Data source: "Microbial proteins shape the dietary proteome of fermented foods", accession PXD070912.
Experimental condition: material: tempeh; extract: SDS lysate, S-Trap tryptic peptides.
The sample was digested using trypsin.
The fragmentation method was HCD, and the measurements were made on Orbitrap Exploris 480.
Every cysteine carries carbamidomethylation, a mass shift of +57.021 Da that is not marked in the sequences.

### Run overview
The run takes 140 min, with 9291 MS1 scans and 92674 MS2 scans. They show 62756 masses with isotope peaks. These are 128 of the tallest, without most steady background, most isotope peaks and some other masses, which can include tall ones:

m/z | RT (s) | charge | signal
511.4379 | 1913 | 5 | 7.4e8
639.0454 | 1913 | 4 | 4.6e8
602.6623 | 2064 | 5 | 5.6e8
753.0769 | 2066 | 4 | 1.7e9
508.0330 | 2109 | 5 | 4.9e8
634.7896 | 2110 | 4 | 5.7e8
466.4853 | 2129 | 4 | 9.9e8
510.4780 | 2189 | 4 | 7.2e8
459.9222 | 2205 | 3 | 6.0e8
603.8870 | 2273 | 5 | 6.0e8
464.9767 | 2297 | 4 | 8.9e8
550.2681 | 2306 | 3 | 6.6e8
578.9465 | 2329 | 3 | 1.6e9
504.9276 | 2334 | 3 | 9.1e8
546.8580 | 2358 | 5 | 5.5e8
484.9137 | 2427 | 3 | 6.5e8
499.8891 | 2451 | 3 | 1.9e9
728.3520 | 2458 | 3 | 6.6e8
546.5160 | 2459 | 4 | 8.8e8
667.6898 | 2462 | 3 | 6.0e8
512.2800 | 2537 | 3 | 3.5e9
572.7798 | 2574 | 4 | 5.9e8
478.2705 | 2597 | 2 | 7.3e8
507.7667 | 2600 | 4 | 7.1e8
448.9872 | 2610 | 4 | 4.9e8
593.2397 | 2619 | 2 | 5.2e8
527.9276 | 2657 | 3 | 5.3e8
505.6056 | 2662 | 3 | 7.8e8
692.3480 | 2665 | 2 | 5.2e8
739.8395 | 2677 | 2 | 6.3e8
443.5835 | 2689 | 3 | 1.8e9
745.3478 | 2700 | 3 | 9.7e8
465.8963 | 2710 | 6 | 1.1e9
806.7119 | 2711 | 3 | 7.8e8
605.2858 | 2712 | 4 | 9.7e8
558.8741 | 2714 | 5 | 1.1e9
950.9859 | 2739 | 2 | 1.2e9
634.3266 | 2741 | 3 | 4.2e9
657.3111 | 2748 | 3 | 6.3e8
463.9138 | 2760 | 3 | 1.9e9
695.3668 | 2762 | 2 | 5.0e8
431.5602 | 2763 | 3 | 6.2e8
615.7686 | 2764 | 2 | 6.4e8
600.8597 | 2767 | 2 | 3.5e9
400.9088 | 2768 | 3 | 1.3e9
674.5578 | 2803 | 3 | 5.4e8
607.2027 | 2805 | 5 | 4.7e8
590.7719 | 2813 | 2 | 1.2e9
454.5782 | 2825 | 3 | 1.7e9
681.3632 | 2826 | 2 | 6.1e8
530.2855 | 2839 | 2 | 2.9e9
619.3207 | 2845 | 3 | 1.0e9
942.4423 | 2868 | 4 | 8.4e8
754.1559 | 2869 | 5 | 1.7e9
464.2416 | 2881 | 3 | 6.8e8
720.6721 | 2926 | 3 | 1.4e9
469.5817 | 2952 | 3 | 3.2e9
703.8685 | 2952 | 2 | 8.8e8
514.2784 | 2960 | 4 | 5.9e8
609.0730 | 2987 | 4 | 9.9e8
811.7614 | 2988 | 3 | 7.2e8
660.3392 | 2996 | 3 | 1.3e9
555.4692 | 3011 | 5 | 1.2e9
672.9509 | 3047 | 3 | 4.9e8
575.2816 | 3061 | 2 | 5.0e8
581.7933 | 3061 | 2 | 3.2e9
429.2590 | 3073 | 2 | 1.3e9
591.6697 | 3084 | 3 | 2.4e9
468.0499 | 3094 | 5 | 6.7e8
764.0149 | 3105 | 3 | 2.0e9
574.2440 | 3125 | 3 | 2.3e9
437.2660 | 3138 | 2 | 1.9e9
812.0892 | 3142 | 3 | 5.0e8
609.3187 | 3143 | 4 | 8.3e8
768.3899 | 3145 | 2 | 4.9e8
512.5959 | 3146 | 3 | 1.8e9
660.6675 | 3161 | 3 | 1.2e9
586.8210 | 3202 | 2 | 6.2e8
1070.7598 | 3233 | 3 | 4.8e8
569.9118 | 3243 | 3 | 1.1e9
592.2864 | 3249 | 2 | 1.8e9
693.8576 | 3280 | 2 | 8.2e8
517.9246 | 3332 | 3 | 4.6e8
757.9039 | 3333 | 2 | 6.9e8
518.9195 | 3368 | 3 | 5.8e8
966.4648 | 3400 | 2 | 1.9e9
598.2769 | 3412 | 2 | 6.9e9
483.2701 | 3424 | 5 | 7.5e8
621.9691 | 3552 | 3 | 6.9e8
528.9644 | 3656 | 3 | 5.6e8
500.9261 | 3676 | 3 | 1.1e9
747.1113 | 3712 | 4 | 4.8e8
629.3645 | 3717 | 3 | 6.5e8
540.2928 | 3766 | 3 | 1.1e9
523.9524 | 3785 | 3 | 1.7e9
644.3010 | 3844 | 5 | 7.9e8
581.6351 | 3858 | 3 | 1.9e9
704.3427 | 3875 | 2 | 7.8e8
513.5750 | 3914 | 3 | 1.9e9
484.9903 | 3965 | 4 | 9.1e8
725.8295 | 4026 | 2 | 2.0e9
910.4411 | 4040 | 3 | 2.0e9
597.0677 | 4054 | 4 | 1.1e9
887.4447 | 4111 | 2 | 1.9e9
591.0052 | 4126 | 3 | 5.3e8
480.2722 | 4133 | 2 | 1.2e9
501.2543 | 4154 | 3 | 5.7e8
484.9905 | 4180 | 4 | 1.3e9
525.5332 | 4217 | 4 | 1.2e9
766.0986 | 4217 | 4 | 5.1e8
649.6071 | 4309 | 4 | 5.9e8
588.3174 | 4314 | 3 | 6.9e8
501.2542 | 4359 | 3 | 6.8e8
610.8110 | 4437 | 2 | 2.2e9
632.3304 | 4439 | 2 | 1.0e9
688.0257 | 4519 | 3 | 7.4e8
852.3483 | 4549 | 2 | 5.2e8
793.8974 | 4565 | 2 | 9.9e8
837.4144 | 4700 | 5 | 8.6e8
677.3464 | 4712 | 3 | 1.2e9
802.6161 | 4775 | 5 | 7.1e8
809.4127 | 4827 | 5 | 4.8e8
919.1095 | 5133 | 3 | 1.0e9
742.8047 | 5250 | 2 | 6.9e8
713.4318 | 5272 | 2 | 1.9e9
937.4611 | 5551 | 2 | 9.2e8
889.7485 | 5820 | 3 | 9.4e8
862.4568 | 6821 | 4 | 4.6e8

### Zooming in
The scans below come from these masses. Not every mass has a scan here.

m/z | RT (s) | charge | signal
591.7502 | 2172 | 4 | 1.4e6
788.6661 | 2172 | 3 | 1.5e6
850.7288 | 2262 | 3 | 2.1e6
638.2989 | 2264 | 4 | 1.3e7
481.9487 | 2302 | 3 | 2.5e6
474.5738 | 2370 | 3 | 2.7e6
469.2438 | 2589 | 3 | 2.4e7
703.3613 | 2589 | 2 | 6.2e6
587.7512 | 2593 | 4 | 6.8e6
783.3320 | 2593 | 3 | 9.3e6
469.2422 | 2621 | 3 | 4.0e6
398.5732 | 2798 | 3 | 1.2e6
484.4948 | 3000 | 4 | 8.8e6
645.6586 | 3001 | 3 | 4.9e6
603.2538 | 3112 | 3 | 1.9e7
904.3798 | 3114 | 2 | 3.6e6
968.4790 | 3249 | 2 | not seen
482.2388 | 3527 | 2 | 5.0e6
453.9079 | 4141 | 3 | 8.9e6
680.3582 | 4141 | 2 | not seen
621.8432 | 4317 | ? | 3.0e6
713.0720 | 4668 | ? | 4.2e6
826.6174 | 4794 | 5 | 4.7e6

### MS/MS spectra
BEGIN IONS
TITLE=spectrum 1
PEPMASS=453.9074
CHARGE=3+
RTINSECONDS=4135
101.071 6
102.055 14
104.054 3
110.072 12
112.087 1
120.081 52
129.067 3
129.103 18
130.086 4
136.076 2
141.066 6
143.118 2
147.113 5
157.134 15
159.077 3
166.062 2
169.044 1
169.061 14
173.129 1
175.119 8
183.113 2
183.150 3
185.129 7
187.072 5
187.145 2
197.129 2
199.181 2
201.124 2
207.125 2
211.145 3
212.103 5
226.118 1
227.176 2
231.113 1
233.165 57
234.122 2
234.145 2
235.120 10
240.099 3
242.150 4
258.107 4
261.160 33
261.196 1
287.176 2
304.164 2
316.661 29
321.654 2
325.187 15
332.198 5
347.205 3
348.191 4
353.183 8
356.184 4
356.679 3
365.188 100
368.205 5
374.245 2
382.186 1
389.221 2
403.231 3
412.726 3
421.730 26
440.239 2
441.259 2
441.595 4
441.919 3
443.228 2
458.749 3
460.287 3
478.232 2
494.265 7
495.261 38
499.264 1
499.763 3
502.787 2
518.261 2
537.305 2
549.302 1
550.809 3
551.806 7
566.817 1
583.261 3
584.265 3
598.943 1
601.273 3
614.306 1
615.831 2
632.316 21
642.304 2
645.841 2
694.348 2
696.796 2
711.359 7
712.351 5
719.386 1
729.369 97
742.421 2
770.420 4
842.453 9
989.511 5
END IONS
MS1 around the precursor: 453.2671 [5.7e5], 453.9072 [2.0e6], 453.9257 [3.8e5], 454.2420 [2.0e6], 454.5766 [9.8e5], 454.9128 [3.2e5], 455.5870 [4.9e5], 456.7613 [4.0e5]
Candidates, best first:
1. EGALFLPHFNSK: 99%
Ion assignments: 101.071 int(GA-CO) | 102.055 a1 | 110.072 immonium H | 120.081 immonium F | 129.067 int(GA) | 129.103 y1-H2O | 130.086 y1-NH3 | 147.113 y1 | 157.134 int(AL-CO) | 159.077 a2 | 169.061 b2-H2O | 183.150 int(LP-CO) | 185.129 int(AL) | 187.072 b2 | 207.125 int(PH-CO) | 211.145 int(LP) | 233.165 int(LF-CO) | 234.145 y2 | 235.120 int(PH) | 240.099 b3-H2O | 242.150 int(GAL) | 258.107 b3 | 261.160 int(LF) | 316.661 y5++ | 332.198 int(ALF) | 348.191 y3 | 353.183 b4-H2O | 356.184 y6-H2O++ | 356.679 y6-NH3++ | 365.188 y6++ | 368.205 y9+++ | 374.245 int(LFL) | 382.186 int(PHF) | 389.221 int(GALF) | 412.726 y7-H2O++ | 421.730 y7++ | 478.232 y4-NH3 | 495.261 y4 | 518.261 b5 | 551.806 y9++ | 583.261 int(PHFNS) | 614.306 y5-H2O | 615.831 y11++ | 632.316 y5 | 711.359 y6-H2O | 729.369 y6 | 842.453 y7

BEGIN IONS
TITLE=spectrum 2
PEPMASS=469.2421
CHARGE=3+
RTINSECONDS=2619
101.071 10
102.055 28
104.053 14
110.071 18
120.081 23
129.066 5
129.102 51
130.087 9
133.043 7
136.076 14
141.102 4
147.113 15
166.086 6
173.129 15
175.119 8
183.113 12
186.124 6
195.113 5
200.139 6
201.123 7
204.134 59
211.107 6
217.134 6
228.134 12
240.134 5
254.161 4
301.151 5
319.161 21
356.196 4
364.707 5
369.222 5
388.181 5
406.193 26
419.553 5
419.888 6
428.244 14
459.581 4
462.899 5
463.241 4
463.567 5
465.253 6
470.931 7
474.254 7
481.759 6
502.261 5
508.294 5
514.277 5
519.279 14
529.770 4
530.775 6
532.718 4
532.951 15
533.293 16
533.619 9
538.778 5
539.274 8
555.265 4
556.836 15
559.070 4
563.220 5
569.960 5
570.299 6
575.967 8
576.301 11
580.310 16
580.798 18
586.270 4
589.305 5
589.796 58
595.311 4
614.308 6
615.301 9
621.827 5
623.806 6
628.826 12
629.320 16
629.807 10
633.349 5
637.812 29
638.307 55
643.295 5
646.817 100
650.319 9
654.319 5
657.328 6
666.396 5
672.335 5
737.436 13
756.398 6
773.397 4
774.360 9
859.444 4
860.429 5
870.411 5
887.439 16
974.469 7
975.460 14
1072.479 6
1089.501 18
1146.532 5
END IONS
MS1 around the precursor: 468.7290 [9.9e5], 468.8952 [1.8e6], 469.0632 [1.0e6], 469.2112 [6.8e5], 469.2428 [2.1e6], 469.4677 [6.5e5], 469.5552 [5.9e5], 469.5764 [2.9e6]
Candidates, best first:
1. INTDRGVMLSDGK: 99%
Ion assignments: 104.053 immonium M | 129.102 y1-H2O | 130.087 y1-NH3 | 147.113 y1 | 173.129 int(LS-CO) | 183.113 int(LS-H2O) | 186.124 y2-H2O | 200.139 a2 | 201.123 int(LS) | 204.134 y2 | 211.107 b2-NH3 | 228.134 b2 | 301.151 y3-H2O | 319.161 y3 | 388.181 y4-H2O | 406.193 y4 | 463.241 precursor-H2O+++ | 463.567 precursor-NH3+++ | 481.759 y9++ | 519.279 y5 | 539.274 y10++ | 589.796 y11++ | 637.812 y12-H2O++ | 638.307 y12-NH3++ | 646.817 y12++ | 650.319 y6 | 657.328 b6 | 756.398 b7 | 859.444 a8 | 870.411 b8-NH3 | 887.439 b8

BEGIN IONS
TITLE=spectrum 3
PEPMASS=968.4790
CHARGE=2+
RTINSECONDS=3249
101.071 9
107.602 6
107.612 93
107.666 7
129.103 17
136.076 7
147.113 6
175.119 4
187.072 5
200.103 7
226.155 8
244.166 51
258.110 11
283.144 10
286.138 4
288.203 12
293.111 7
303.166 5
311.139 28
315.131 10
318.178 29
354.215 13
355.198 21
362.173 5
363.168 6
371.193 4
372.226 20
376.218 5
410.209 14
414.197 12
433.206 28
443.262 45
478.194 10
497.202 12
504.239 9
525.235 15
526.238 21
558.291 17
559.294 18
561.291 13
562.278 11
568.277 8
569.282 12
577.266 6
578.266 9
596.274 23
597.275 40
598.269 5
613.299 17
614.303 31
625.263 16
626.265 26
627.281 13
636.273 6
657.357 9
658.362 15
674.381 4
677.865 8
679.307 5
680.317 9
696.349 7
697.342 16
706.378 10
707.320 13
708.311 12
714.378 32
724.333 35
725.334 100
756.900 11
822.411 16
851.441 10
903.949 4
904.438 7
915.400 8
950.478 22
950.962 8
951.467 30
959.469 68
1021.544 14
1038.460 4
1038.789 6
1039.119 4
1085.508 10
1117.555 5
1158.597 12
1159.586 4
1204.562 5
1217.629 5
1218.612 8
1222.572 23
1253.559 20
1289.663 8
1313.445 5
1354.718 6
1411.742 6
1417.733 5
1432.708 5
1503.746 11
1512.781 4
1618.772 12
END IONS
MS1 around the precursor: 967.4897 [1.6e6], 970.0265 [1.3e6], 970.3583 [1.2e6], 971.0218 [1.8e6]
Candidates, best first:
1. EYMTGPVHGIHPLAN(deam)GGGK: 99%
Ion assignments: 129.103 y1-H2O | 136.076 immonium Y | 147.113 y1 | 293.111 b2 | 318.178 y4 | 355.198 int(TGPV) | 433.206 y5 | 504.239 y6 | 677.865 y14++ | 697.342 y8-NH3 | 706.378 y15++ | 714.378 y8 | 756.900 y16++ | 822.411 y17++ | 851.441 y9 | 903.949 y18++ | 915.400 b8 | 959.469 precursor-H2O++ | 1021.544 y11 | 1085.508 b10 | 1158.597 y12 | 1204.562 b11-H2O | 1222.572 b11 | 1354.718 y14 | 1411.742 y15 | 1432.708 b13 | 1503.746 b14 | 1512.781 y16 | 1618.772 b15

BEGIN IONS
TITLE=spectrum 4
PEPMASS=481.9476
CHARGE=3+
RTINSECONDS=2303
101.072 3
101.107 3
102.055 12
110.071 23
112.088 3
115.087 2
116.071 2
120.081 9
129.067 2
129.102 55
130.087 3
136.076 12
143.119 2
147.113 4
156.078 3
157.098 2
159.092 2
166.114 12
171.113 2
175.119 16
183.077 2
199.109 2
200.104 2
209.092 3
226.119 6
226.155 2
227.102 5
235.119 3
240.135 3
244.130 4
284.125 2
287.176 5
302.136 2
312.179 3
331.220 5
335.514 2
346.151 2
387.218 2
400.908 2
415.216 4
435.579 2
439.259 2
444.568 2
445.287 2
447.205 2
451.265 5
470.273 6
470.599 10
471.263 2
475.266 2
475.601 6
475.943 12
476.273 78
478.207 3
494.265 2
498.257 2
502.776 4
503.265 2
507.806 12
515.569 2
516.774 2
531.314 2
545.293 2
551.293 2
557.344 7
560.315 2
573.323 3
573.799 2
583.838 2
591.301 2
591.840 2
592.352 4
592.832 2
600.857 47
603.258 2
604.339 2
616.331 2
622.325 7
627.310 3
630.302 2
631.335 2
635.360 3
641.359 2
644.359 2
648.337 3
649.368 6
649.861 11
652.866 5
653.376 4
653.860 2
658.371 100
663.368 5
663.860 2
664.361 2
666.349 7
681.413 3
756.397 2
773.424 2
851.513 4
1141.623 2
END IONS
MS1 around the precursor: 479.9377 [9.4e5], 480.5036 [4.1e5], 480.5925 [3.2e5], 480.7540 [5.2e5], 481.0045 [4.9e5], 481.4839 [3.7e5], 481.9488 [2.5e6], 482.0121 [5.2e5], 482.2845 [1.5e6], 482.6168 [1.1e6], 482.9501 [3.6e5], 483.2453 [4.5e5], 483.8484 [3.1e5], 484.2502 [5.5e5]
Candidates, best first:
1. KDSVLKAELERR: 99%
Ion assignments: 101.107 a1 | 102.055 immonium E | 112.088 immonium R-NH3 | 166.114 y2++ | 175.119 y1 | 226.119 b2-H2O | 227.102 b2-NH3 | 244.130 b2 | 284.125 int(DSV-H2O) | 287.176 y4++ | 302.136 int(DSV) | 331.220 y2 | 387.218 y6++ | 400.908 y10+++ | 415.216 int(DSVL) | 451.265 y7++ | 475.943 precursor-H2O+++ | 476.273 precursor-NH3+++ | 507.806 y8++ | 557.344 y9++ | 592.352 y10-NH3++ | 600.857 y10++ | 635.360 b11++ | 649.368 y11-H2O++ | 649.861 y11-NH3++ | 658.371 y11++ | 756.397 y6-NH3 | 773.424 y6

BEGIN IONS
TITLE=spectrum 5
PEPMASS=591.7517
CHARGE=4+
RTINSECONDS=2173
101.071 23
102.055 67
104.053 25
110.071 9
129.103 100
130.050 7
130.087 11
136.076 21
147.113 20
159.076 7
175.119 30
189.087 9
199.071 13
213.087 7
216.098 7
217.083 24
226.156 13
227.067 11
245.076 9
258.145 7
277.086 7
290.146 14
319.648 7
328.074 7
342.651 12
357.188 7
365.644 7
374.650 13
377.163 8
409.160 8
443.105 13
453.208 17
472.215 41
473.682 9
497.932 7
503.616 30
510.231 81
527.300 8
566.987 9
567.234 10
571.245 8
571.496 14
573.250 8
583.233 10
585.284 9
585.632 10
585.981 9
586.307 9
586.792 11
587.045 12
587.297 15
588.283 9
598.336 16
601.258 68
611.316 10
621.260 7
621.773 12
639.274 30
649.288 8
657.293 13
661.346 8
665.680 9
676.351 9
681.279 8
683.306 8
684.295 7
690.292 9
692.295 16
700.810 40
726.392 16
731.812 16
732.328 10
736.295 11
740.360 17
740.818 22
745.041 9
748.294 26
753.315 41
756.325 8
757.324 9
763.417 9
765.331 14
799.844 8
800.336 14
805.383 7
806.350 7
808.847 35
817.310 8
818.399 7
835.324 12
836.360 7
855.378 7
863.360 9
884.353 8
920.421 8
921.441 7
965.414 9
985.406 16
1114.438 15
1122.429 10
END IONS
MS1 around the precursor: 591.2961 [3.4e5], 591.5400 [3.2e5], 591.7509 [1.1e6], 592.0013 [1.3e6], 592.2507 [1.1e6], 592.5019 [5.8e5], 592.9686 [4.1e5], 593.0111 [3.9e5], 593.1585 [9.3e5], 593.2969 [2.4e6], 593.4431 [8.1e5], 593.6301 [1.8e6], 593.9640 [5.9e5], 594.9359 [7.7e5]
Candidates, best first:
1. READEM(ox)SESAKETMNEGYDR: 99%
Ion assignments: 102.055 immonium E | 104.053 immonium M | 136.076 immonium Y | 159.076 int(SA) | 175.119 y1 | 189.087 int(SE-CO) | 199.071 int(SE-H2O) | 217.083 int(SE) | 227.067 int(DE-H2O) | 245.076 int(DE) | 258.145 int(KE) | 277.086 int(EM(ox)) | 290.146 y2 | 357.188 b3 | 365.644 b6-H2O++ | 374.650 b6++ | 377.163 y6++ | 409.160 b7-H2O++ | 453.208 y3 | 472.215 b4 | 473.682 b8-H2O++ | 510.231 y4 | 601.258 b5 | 621.260 y5-H2O | 621.773 y10++ | 639.274 y5 | 657.293 y11++ | 684.295 b6-CH4SO | 690.292 b12++ | 700.810 y12++ | 731.812 b13-H2O++ | 736.295 y6-NH3 | 740.818 b13++ | 748.294 b6 | 753.315 y6 | 756.325 y13-H2O++ | 765.331 y13++ | 799.844 y14-H2O++ | 800.336 y14-NH3++ | 808.847 y14++ | 817.310 b7-H2O | 835.324 b7 | 863.360 b15++ | 884.353 y7 | 985.406 y8 | 1122.429 b10

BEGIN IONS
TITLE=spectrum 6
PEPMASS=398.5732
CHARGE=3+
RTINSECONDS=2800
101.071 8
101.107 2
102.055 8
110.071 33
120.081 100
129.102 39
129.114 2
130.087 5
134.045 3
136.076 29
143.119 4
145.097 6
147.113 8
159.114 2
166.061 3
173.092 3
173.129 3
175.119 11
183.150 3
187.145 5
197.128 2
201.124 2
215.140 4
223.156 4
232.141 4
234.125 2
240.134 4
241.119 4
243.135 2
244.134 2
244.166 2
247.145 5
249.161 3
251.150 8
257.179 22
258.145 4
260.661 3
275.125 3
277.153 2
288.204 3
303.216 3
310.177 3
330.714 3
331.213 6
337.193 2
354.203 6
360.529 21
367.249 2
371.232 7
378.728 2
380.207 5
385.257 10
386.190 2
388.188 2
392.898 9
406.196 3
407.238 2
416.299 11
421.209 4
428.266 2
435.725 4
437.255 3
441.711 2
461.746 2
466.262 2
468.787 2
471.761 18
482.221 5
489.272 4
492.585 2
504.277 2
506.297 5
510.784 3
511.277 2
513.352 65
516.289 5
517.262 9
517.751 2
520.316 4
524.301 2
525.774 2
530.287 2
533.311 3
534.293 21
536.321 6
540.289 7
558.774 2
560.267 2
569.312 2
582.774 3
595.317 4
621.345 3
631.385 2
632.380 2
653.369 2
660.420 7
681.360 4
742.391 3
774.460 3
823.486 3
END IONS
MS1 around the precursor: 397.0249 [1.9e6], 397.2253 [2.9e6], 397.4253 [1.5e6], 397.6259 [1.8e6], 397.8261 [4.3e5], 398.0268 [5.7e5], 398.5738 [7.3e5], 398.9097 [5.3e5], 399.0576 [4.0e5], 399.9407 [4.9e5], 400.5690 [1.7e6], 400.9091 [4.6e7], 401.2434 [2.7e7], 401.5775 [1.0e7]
Candidates, best first:
1. KELYFPLRK: 99%
Ion assignments: 101.107 a1 | 102.055 immonium E | 120.081 immonium F | 129.102 y1-H2O | 129.114 immonium R | 130.087 y1-NH3 | 136.076 immonium Y | 147.113 y1 | 215.140 int(EL-CO) | 240.134 b2-H2O | 241.119 b2-NH3 | 243.135 int(EL) | 249.161 int(LY-CO) | 257.179 y4++ | 258.145 b2 | 277.153 int(LY) | 303.216 y2 | 330.714 y5++ | 354.203 b3-NH3 | 367.249 int(PLR) | 371.232 b3 | 388.188 int(ELY-H2O) | 392.898 precursor-NH3+++ | 406.196 int(ELY) | 416.299 y3 | 468.787 y7++ | 506.297 a4 | 513.352 y4 | 516.289 b4-H2O | 517.262 b4-NH3 | 524.301 b8++ | 533.311 y8++ | 534.293 b4 | 653.369 a5 | 660.420 y5 | 681.360 b5 | 823.486 y6

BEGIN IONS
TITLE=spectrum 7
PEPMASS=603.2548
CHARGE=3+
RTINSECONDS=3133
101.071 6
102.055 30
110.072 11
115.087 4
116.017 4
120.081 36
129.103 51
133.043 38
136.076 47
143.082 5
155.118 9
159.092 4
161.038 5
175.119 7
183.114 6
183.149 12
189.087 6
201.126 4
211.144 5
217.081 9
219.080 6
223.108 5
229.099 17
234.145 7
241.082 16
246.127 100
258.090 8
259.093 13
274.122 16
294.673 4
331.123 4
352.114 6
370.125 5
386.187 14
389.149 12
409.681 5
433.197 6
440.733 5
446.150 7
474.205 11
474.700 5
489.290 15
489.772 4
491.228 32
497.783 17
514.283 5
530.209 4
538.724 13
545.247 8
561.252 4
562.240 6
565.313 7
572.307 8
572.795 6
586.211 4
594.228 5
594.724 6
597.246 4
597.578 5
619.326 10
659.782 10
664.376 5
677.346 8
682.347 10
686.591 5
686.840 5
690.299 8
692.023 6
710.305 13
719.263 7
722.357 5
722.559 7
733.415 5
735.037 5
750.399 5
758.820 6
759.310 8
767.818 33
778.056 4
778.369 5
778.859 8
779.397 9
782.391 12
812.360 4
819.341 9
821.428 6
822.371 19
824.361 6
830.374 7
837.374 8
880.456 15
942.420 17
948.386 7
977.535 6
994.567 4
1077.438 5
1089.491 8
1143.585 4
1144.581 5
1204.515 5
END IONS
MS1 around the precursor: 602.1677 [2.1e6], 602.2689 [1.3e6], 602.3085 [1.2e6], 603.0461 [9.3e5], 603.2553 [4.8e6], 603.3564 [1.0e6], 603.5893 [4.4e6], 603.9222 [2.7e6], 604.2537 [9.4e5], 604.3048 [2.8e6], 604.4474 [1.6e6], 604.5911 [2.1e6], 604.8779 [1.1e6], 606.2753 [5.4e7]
Candidates, best first:
1. CLDTNDFCYKPCKS: 99%
Ion assignments: 120.081 immonium F | 133.043 a1 | 136.076 immonium Y | 189.087 int(DT-CO) | 217.081 int(DT) | 234.145 y2 | 246.127 a2 | 258.090 int(PC) | 274.122 b2 | 331.123 int(DTN) | 386.187 int(KPC) | 389.149 b3 | 446.150 int(DTND) | 474.205 y4-NH3 | 491.228 y4 | 514.283 int(KPCK) | 545.247 y8++ | 597.246 precursor-H2O+++ | 597.578 precursor-NH3+++ | 619.326 y5 | 659.782 y10++ | 710.305 y11++ | 719.263 b6 | 758.820 y12-H2O++ | 759.310 y12-NH3++ | 767.818 y12++ | 782.391 y6 | 824.361 y13++ | 942.420 y7 | 1089.491 y8 | 1204.515 y9

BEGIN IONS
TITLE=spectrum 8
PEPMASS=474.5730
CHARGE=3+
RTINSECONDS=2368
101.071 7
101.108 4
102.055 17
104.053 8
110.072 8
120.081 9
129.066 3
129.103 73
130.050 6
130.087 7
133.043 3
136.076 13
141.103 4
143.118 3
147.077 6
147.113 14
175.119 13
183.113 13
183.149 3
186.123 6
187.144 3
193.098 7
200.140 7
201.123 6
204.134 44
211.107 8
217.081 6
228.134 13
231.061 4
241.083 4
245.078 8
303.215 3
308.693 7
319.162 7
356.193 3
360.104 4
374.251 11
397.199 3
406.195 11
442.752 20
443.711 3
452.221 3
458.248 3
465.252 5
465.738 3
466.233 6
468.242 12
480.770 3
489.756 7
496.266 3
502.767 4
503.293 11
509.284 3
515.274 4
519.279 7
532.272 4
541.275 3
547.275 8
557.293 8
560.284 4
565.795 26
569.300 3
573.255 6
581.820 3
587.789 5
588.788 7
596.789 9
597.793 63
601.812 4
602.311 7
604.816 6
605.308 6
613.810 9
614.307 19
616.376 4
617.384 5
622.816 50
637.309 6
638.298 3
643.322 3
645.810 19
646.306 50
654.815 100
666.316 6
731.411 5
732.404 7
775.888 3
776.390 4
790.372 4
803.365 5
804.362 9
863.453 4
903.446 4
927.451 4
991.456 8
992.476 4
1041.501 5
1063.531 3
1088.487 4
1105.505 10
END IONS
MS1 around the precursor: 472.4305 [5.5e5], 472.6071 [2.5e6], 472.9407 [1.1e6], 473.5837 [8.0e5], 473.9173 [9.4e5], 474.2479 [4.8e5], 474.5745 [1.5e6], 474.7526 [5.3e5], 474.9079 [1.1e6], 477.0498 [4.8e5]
Relative to scan 2, the neutral mass is about 15.99 Da heavier. The peaks in common include scan 2's b2, y1, y2, y3, y4 and y5. Moved by the same mass, divided by the ion's charge: scan 2's b8 to 903.446, y6 to 666.316, y9++ to 489.756, y10++ to 547.275, y11++ to 597.793.
Candidates, best first:
1. INTDRGVM(ox)LSDGK: 99%
Ion assignments: 101.108 immonium K | 104.053 immonium M | 129.103 y1-H2O | 130.087 y1-NH3 | 147.113 y1 | 186.123 y2-H2O | 200.140 a2 | 204.134 y2 | 211.107 b2-NH3 | 228.134 b2 | 319.162 y3 | 406.195 y4 | 443.711 b8-NH3++ | 452.221 b8++ | 489.756 y9++ | 515.274 y10-CH4SO++ | 519.279 y5 | 547.275 y10++ | 565.795 y11-CH4SO++ | 588.788 y11-H2O++ | 597.793 y11++ | 602.311 y6-CH4SO | 622.816 y12-CH4SO++ | 638.298 b12++ | 645.810 y12-H2O++ | 646.306 y12-NH3++ | 654.815 y12++ | 666.316 y6 | 903.446 b8
Likely also present: KVEAEMDLEAKR/3 at m/z 473.58, with 175.119 y1 | 303.215 y2 | 374.251 y3 | 503.293 y4 | 557.293 b5 | 616.376 y5 | 803.365 b7

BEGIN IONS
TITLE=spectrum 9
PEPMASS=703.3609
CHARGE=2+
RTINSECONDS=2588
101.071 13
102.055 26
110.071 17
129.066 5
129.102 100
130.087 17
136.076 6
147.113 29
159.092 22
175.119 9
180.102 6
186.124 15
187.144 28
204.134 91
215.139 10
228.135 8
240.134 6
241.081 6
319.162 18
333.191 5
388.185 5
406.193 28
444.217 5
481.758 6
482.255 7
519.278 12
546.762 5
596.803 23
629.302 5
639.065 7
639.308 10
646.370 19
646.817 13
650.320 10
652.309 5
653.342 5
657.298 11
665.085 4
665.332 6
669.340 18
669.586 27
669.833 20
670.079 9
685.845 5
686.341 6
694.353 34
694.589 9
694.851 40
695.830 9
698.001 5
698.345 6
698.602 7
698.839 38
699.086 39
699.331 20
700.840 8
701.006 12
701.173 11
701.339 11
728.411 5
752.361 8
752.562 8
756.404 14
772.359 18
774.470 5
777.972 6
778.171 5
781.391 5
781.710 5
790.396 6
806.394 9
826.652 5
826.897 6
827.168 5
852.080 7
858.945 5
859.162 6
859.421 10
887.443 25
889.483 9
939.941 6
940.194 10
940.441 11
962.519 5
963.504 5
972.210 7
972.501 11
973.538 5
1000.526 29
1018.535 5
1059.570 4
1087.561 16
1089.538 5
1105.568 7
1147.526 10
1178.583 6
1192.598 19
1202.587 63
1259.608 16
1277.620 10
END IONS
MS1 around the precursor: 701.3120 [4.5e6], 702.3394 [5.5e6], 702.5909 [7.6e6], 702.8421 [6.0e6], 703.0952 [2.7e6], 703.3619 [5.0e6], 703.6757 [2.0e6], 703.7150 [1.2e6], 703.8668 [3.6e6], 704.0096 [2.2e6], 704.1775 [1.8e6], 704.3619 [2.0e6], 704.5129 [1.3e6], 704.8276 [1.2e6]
Same neutral mass as scan 2, at another charge. Recurring here: that scan's y1, y2, y3, y4, y5, y6, y9++ and y12++.
Candidates, best first:
1. INTDRGVMLSDGK: 99%
Ion assignments: 129.102 y1-H2O | 130.087 y1-NH3 | 147.113 y1 | 186.124 y2-H2O | 204.134 y2 | 228.135 b2 | 319.162 y3 | 388.185 y4-H2O | 406.193 y4 | 481.758 y9++ | 519.278 y5 | 646.817 y12++ | 650.320 y6 | 694.353 precursor-H2O++ | 694.851 precursor-NH3++ | 728.411 a7 | 756.404 b7 | 887.443 b8 | 962.519 y9 | 1000.526 b9 | 1059.570 a10 | 1087.561 b10 | 1178.583 y11 | 1202.587 b11 | 1259.608 b12
Likely also present: TISSEDKPFNLR/2 at m/z 703.87, with 175.119 y1 | 215.139 b2 | 646.370 y5 | 1018.535 y8 | 1105.568 y9 | 1192.598 y10

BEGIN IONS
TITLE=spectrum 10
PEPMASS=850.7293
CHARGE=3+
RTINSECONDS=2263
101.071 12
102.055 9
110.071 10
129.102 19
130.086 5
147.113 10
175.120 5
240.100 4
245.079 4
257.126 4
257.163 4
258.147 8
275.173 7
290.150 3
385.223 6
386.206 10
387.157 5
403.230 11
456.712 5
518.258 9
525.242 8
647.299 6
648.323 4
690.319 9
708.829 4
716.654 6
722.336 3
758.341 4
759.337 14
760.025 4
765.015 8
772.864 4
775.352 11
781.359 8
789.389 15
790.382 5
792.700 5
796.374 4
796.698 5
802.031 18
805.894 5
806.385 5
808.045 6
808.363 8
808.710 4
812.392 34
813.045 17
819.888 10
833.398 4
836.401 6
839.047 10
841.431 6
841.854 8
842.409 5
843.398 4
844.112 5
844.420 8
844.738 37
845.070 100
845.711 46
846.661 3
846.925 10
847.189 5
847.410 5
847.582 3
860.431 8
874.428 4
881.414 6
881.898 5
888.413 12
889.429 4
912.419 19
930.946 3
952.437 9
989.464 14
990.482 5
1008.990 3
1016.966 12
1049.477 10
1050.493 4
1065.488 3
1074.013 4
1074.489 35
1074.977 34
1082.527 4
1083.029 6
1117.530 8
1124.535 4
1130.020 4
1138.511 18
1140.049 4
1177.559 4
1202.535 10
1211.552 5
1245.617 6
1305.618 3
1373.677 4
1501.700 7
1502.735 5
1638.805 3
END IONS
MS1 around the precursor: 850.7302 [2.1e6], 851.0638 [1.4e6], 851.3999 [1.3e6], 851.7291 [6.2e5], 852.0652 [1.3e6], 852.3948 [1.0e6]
Candidates, best first:
1. DRDFGVVAEQQQQHHQEDQQK: 99%
Ion assignments: 101.071 immonium Q | 102.055 immonium E | 110.071 immonium H | 129.102 y1-H2O | 130.086 y1-NH3 | 147.113 y1 | 245.079 int(ED) | 257.126 int(QQ) | 257.163 y2-H2O | 258.147 y2-NH3 | 275.173 y2 | 386.206 y3-NH3 | 387.157 b3 | 403.230 y3 | 456.712 y7++ | 518.258 y4 | 525.242 y8++ | 647.299 y5 | 690.319 b6 | 708.829 y11-NH3++ | 758.341 y6-NH3 | 775.352 y6 | 781.359 y12++ | 789.389 b7 | 812.392 y20+++ | 819.888 b14++ | 842.409 b8-H2O | 843.398 b8-NH3 | 844.738 precursor-H2O+++ | 845.070 precursor-H2O+++ 13C | 860.431 b8 | 881.414 y14++ | 888.413 b15++ | 912.419 y7 | 930.946 y15++ | 952.437 b16++ | 989.464 b9 | 1008.990 y17++ | 1016.966 b17++ | 1049.477 y8 | 1065.488 b18-H2O++ | 1074.013 y18-NH3++ | 1074.489 b18++ | 1082.527 y18++ | 1083.029 y18++ 13C | 1117.530 b10 | 1138.511 b19++ | 1202.535 b20++ | 1501.700 b13

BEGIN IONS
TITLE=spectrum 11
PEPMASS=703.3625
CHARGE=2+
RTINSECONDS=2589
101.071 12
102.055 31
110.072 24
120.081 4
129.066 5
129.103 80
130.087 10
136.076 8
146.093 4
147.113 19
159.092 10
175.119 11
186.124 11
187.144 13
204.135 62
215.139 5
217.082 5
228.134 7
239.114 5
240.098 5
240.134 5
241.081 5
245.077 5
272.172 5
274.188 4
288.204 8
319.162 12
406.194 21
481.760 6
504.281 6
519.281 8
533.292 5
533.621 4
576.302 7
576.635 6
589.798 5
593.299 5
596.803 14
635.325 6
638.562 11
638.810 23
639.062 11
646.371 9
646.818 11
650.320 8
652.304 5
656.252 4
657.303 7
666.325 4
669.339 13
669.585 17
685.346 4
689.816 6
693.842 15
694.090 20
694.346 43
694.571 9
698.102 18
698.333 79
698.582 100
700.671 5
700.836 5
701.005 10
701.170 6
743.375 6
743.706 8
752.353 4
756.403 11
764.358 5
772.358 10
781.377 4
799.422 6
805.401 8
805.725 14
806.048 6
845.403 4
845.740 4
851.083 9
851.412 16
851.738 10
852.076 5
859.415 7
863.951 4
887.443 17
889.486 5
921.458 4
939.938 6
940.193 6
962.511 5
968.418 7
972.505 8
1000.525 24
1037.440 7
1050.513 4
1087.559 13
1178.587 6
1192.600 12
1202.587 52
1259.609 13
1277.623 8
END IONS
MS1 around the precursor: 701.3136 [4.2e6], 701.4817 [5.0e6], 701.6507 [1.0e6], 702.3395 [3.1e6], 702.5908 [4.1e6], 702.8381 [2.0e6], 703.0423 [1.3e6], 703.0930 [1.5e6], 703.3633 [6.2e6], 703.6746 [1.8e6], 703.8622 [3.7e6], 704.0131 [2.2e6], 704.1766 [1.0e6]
The same precursor as scan 9 and at about the same time. Recurring here: scan 9's y3, y4, y5, y6, y9, y9++, y11 and y12++.
Candidates, best first:
1. INTDRGVMLSDGK: 99%
Ion assignments: 129.103 y1-H2O | 130.087 y1-NH3 | 147.113 y1 | 186.124 y2-H2O | 204.135 y2 | 228.134 b2 | 319.162 y3 | 406.194 y4 | 481.760 y9++ | 519.281 y5 | 589.798 y11++ | 646.818 y12++ | 650.320 y6 | 756.403 b7 | 887.443 b8 | 962.511 y9 | 1000.525 b9 | 1087.559 b10 | 1178.587 y11 | 1202.587 b11 | 1259.609 b12

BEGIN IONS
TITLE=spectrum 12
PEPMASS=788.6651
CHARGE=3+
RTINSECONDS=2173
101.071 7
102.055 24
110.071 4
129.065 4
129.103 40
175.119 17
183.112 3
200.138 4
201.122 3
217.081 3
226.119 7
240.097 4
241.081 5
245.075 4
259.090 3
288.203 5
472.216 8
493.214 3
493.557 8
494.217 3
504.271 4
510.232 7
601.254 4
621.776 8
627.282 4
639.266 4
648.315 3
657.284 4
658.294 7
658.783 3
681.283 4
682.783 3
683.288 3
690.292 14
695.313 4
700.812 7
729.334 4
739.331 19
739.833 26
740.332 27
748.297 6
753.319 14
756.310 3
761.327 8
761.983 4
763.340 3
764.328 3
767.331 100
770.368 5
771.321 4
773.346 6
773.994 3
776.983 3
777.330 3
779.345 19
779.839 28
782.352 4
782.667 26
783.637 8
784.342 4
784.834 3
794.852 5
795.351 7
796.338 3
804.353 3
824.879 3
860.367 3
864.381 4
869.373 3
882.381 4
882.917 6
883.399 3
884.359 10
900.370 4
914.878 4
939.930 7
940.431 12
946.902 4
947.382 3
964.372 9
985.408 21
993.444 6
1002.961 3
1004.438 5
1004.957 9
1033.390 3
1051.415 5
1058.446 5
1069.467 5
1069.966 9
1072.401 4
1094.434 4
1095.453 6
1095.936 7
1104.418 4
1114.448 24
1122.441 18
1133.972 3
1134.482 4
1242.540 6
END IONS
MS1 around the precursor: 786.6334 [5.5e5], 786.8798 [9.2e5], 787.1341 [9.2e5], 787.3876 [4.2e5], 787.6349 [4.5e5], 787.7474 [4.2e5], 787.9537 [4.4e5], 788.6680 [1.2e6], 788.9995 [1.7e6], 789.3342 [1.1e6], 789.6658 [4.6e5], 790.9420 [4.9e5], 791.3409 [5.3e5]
The same neutral mass as scan 5, in a different charge state and at about the same time. Shared peaks include that scan's b12++, y1, y4, y6, y7, y8, y10++ and y12++.
Candidates, best first:
1. READEM(ox)SESAKETMNEGYDR: 99%
Ion assignments: 102.055 immonium E | 175.119 y1 | 472.216 b4 | 493.214 y8++ | 510.232 y4 | 601.254 b5 | 621.776 y10++ | 681.283 b12-H2O++ | 690.292 b12++ | 700.812 y12++ | 748.297 b6 | 753.319 y6 | 767.331 precursor-CH4SO+++ | 782.667 precursor-H2O+++ | 884.359 y7 | 900.370 b8-CH4SO | 947.382 b17-H2O++ | 964.372 b8 | 985.408 y8 | 1033.390 b9-H2O | 1051.415 b9 | 1058.446 b10-CH4SO | 1095.936 y19-NH3++ | 1114.448 y9 | 1122.441 b10 | 1242.540 y10

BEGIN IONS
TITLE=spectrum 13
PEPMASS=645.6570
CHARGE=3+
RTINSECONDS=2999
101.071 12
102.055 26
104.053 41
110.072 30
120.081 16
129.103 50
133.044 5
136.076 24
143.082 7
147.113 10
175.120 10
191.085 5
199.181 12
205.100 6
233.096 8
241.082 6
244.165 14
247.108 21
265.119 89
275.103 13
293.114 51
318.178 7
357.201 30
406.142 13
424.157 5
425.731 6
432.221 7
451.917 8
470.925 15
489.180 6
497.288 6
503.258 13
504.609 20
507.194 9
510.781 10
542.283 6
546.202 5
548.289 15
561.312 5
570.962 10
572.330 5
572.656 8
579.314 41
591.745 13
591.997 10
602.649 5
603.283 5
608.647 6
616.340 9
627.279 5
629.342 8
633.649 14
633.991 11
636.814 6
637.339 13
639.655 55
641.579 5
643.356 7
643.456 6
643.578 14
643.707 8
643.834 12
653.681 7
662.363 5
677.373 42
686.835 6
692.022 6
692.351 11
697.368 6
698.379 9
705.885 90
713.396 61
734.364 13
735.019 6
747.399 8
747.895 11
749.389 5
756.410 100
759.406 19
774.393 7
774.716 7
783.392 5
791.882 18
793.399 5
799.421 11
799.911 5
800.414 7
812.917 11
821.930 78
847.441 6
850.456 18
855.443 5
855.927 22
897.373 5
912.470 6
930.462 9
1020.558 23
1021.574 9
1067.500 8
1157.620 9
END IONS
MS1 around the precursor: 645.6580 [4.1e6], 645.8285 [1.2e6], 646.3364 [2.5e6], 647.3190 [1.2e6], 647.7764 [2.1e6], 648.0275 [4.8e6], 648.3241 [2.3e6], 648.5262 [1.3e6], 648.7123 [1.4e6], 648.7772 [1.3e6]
Compared with scan 3, this peptide measures about 0.99 Da lighter. Shared peaks include that scan's b2, y1 and y4. Moved by the same mass: scan 3's y5 to 432.221, y8 to 713.396, y9 to 850.456, y11 to 1020.558, y12 to 1157.620.
Candidates, best first:
1. EYMTGPVHGIHPLANGGGK: 99%
Ion assignments: 102.055 a1 | 104.053 immonium M | 110.072 immonium H | 129.103 y1-H2O | 136.076 immonium Y | 147.113 y1 | 205.100 int(MT-CO) | 233.096 int(MT) | 265.119 a2 | 275.103 b2-H2O | 293.114 b2 | 318.178 y4 | 357.201 y8++ | 406.142 b3-H2O | 424.157 b3 | 425.731 y9++ | 432.221 y5 | 503.258 y6 | 504.609 y16+++ | 507.194 b4-H2O | 510.781 y11++ | 548.289 y17+++ | 579.314 y12++ | 616.340 y7 | 639.655 precursor-H2O+++ | 677.373 y14++ | 697.368 y15-NH3++ | 705.885 y15++ | 713.396 y8 | 747.399 y16-H2O++ | 747.895 y16-NH3++ | 756.410 y16++ | 812.917 y17-H2O++ | 821.930 y17++ | 850.456 y9 | 1020.558 y11 | 1067.500 b10-H2O | 1157.620 y12

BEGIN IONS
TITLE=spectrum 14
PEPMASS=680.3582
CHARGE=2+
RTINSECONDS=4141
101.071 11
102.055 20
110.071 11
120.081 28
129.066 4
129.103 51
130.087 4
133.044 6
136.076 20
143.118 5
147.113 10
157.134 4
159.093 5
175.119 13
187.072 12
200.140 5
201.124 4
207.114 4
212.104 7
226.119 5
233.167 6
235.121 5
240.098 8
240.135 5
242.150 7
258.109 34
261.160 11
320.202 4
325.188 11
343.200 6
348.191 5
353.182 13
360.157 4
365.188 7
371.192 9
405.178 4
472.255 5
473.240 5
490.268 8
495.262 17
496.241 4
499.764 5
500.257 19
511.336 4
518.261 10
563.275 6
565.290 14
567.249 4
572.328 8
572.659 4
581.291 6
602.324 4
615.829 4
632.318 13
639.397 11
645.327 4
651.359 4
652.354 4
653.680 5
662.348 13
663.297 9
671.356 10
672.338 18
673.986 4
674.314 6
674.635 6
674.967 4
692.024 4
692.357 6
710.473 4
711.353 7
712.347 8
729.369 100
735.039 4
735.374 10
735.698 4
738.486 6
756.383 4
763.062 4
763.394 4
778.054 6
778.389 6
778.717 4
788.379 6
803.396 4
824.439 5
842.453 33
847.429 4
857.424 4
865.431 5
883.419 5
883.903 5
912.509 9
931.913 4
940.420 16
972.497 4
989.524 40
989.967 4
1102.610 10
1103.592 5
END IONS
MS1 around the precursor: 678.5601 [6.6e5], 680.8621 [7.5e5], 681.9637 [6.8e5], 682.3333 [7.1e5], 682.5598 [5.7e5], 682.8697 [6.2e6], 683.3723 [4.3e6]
Same neutral mass as scan 1, at another charge and at about the same time. The peaks in common include that scan's y1, y3, y4, y5, y6, y6++, y7 and y11++.
Candidates, best first:
1. EGALFLPHFNSK: 99%
Ion assignments: 101.071 int(GA-CO) | 102.055 a1 | 110.071 immonium H | 120.081 immonium F | 129.066 int(GA) | 129.103 y1-H2O | 130.087 y1-NH3 | 147.113 y1 | 187.072 b2 | 233.167 int(LF-CO) | 235.121 int(PH) | 240.098 b3-H2O | 242.150 int(GAL) | 258.109 b3 | 261.160 int(LF) | 343.200 a4 | 348.191 y3 | 353.182 b4-H2O | 365.188 y6++ | 371.192 b4 | 490.268 a5 | 495.262 y4 | 500.257 b5-H2O | 518.261 b5 | 615.829 y11++ | 632.318 y5 | 671.356 precursor-H2O++ | 711.353 y6-H2O | 712.347 y6-NH3 | 729.369 y6 | 824.439 y7-H2O | 842.453 y7 | 972.497 y8-NH3 | 989.524 y8 | 1102.610 y9

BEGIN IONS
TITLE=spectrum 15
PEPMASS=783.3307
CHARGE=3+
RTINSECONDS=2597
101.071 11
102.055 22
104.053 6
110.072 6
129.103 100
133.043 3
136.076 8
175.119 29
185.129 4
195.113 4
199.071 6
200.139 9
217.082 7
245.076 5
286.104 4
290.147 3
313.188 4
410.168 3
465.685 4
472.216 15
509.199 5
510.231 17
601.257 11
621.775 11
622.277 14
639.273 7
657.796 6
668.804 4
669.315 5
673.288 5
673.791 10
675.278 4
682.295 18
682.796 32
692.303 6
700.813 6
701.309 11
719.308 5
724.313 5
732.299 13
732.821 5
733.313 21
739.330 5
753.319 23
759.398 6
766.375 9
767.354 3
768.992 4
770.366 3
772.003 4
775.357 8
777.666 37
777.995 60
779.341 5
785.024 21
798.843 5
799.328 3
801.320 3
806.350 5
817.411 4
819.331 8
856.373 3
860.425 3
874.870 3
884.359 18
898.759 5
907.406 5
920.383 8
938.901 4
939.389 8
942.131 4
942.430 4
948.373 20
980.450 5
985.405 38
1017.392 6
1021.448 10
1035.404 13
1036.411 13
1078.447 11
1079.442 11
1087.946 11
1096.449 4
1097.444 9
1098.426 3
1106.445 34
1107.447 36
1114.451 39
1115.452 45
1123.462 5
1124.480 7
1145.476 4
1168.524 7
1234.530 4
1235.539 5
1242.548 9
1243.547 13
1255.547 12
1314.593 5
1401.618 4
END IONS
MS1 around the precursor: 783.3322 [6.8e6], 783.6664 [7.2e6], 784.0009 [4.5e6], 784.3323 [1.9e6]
Relative to scan 12, this peptide measures about 16.00 Da lighter. Shared peaks include scan 12's y4, y6, y7, y8, y9, y10, y10++ and y12++. Shifted by that mass, divided by the ion's charge: scan 12's b6 to 732.299, b8 to 948.373, b9 to 1035.404, b10 to 1106.445, b12++ to 682.295.
Candidates, best first:
1. READEMSESAKETMNEGYDR: 99%
Ion assignments: 102.055 immonium E | 104.053 immonium M | 136.076 immonium Y | 175.119 y1 | 199.071 int(SE-H2O) | 200.139 int(AK) | 217.082 int(SE) | 245.076 int(DE) | 290.147 y2 | 410.168 b7++ | 465.685 b8-H2O++ | 472.216 b4 | 509.199 b9-H2O++ | 510.231 y4 | 601.257 b5 | 621.775 y10++ | 622.277 y10++ 13C | 639.273 y5 | 673.288 b12-H2O++ | 682.295 b12++ | 692.303 y12-NH3++ | 700.813 y12++ | 724.313 b13-NH3++ | 732.299 b6 | 732.821 b13++ | 753.319 y6 | 801.320 b7-H2O | 819.331 b7 | 884.359 y7 | 920.383 a8 | 939.389 b17-H2O++ | 948.373 b8 | 985.405 y8 | 1017.392 b9-H2O | 1035.404 b9 | 1036.411 b9 13C | 1078.447 a10 | 1079.442 a10 13C | 1096.449 y19++ | 1106.445 b10 | 1107.447 b10 13C | 1114.451 y9 | 1115.452 y9 13C | 1234.530 b11 | 1235.539 b11 13C | 1242.548 y10

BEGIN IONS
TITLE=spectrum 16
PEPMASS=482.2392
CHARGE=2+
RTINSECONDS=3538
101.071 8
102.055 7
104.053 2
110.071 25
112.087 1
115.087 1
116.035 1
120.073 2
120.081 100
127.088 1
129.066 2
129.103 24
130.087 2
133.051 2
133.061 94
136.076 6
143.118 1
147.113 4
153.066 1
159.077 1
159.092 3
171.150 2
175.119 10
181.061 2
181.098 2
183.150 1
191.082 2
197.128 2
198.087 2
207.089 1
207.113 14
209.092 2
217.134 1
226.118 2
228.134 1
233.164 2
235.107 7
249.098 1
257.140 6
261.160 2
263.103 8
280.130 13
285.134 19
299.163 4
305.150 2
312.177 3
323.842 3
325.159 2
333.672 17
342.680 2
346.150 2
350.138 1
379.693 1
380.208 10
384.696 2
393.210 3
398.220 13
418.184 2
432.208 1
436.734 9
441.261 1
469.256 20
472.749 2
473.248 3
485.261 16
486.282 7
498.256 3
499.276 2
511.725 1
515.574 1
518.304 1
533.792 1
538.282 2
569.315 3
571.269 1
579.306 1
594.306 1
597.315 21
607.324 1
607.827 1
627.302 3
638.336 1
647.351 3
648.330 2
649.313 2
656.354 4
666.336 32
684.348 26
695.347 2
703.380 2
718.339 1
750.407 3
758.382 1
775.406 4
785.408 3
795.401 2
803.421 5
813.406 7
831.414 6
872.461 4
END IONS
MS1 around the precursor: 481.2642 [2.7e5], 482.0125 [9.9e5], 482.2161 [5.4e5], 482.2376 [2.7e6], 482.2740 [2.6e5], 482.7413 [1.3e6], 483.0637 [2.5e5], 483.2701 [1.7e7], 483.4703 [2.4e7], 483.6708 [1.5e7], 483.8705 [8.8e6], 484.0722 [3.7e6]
Candidates, best first:
1. HFLAQSFN: 98%
Ion assignments: 101.071 immonium Q | 110.071 immonium H | 116.035 y1-NH3 | 120.081 immonium F | 133.061 y1 | 207.113 int(SF-CO) | 233.164 int(FL-CO) | 235.107 int(SF) | 257.140 a2 | 261.160 int(FL) | 263.103 y2-NH3 | 280.130 y2 | 285.134 b2 | 299.163 b5++ | 333.672 b6-H2O++ | 342.680 b6++ | 350.138 y3-NH3 | 380.208 b3-H2O | 398.220 b3 | 441.261 a4 | 469.256 b4 | 579.306 b5-H2O | 597.315 b5 | 656.354 a6 | 666.336 b6-H2O | 684.348 b6 | 803.421 a7 | 813.406 b7-H2O | 831.414 b7

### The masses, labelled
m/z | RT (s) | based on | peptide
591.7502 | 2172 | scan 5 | READEM(ox)SESAKETMNEGYDR
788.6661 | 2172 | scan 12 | READEM(ox)SESAKETMNEGYDR
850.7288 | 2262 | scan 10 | DRDFGVVAEQQQQHHQEDQQK
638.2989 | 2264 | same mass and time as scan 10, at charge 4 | DRDFGVVAEQQQQHHQEDQQK
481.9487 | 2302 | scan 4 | KDSVLKAELERR
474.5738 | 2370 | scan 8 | INTDRGVM(ox)LSDGK
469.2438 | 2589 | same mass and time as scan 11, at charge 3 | INTDRGVMLSDGK
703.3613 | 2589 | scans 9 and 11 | INTDRGVMLSDGK
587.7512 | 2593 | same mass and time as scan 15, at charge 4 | READEMSESAKETMNEGYDR
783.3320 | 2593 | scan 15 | READEMSESAKETMNEGYDR
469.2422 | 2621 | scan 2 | INTDRGVMLSDGK
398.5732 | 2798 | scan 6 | KELYFPLRK
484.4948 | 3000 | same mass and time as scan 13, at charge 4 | EYMTGPVHGIHPLANGGGK
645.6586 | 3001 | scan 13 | EYMTGPVHGIHPLANGGGK
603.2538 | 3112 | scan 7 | CLDTNDFCYKPCKS
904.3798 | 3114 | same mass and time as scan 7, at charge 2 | CLDTNDFCYKPCKS
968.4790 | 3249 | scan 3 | EYMTGPVHGIHPLAN(deam)GGGK
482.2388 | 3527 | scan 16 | HFLAQSFN
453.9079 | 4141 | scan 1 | EGALFLPHFNSK
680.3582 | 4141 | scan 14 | EGALFLPHFNSK
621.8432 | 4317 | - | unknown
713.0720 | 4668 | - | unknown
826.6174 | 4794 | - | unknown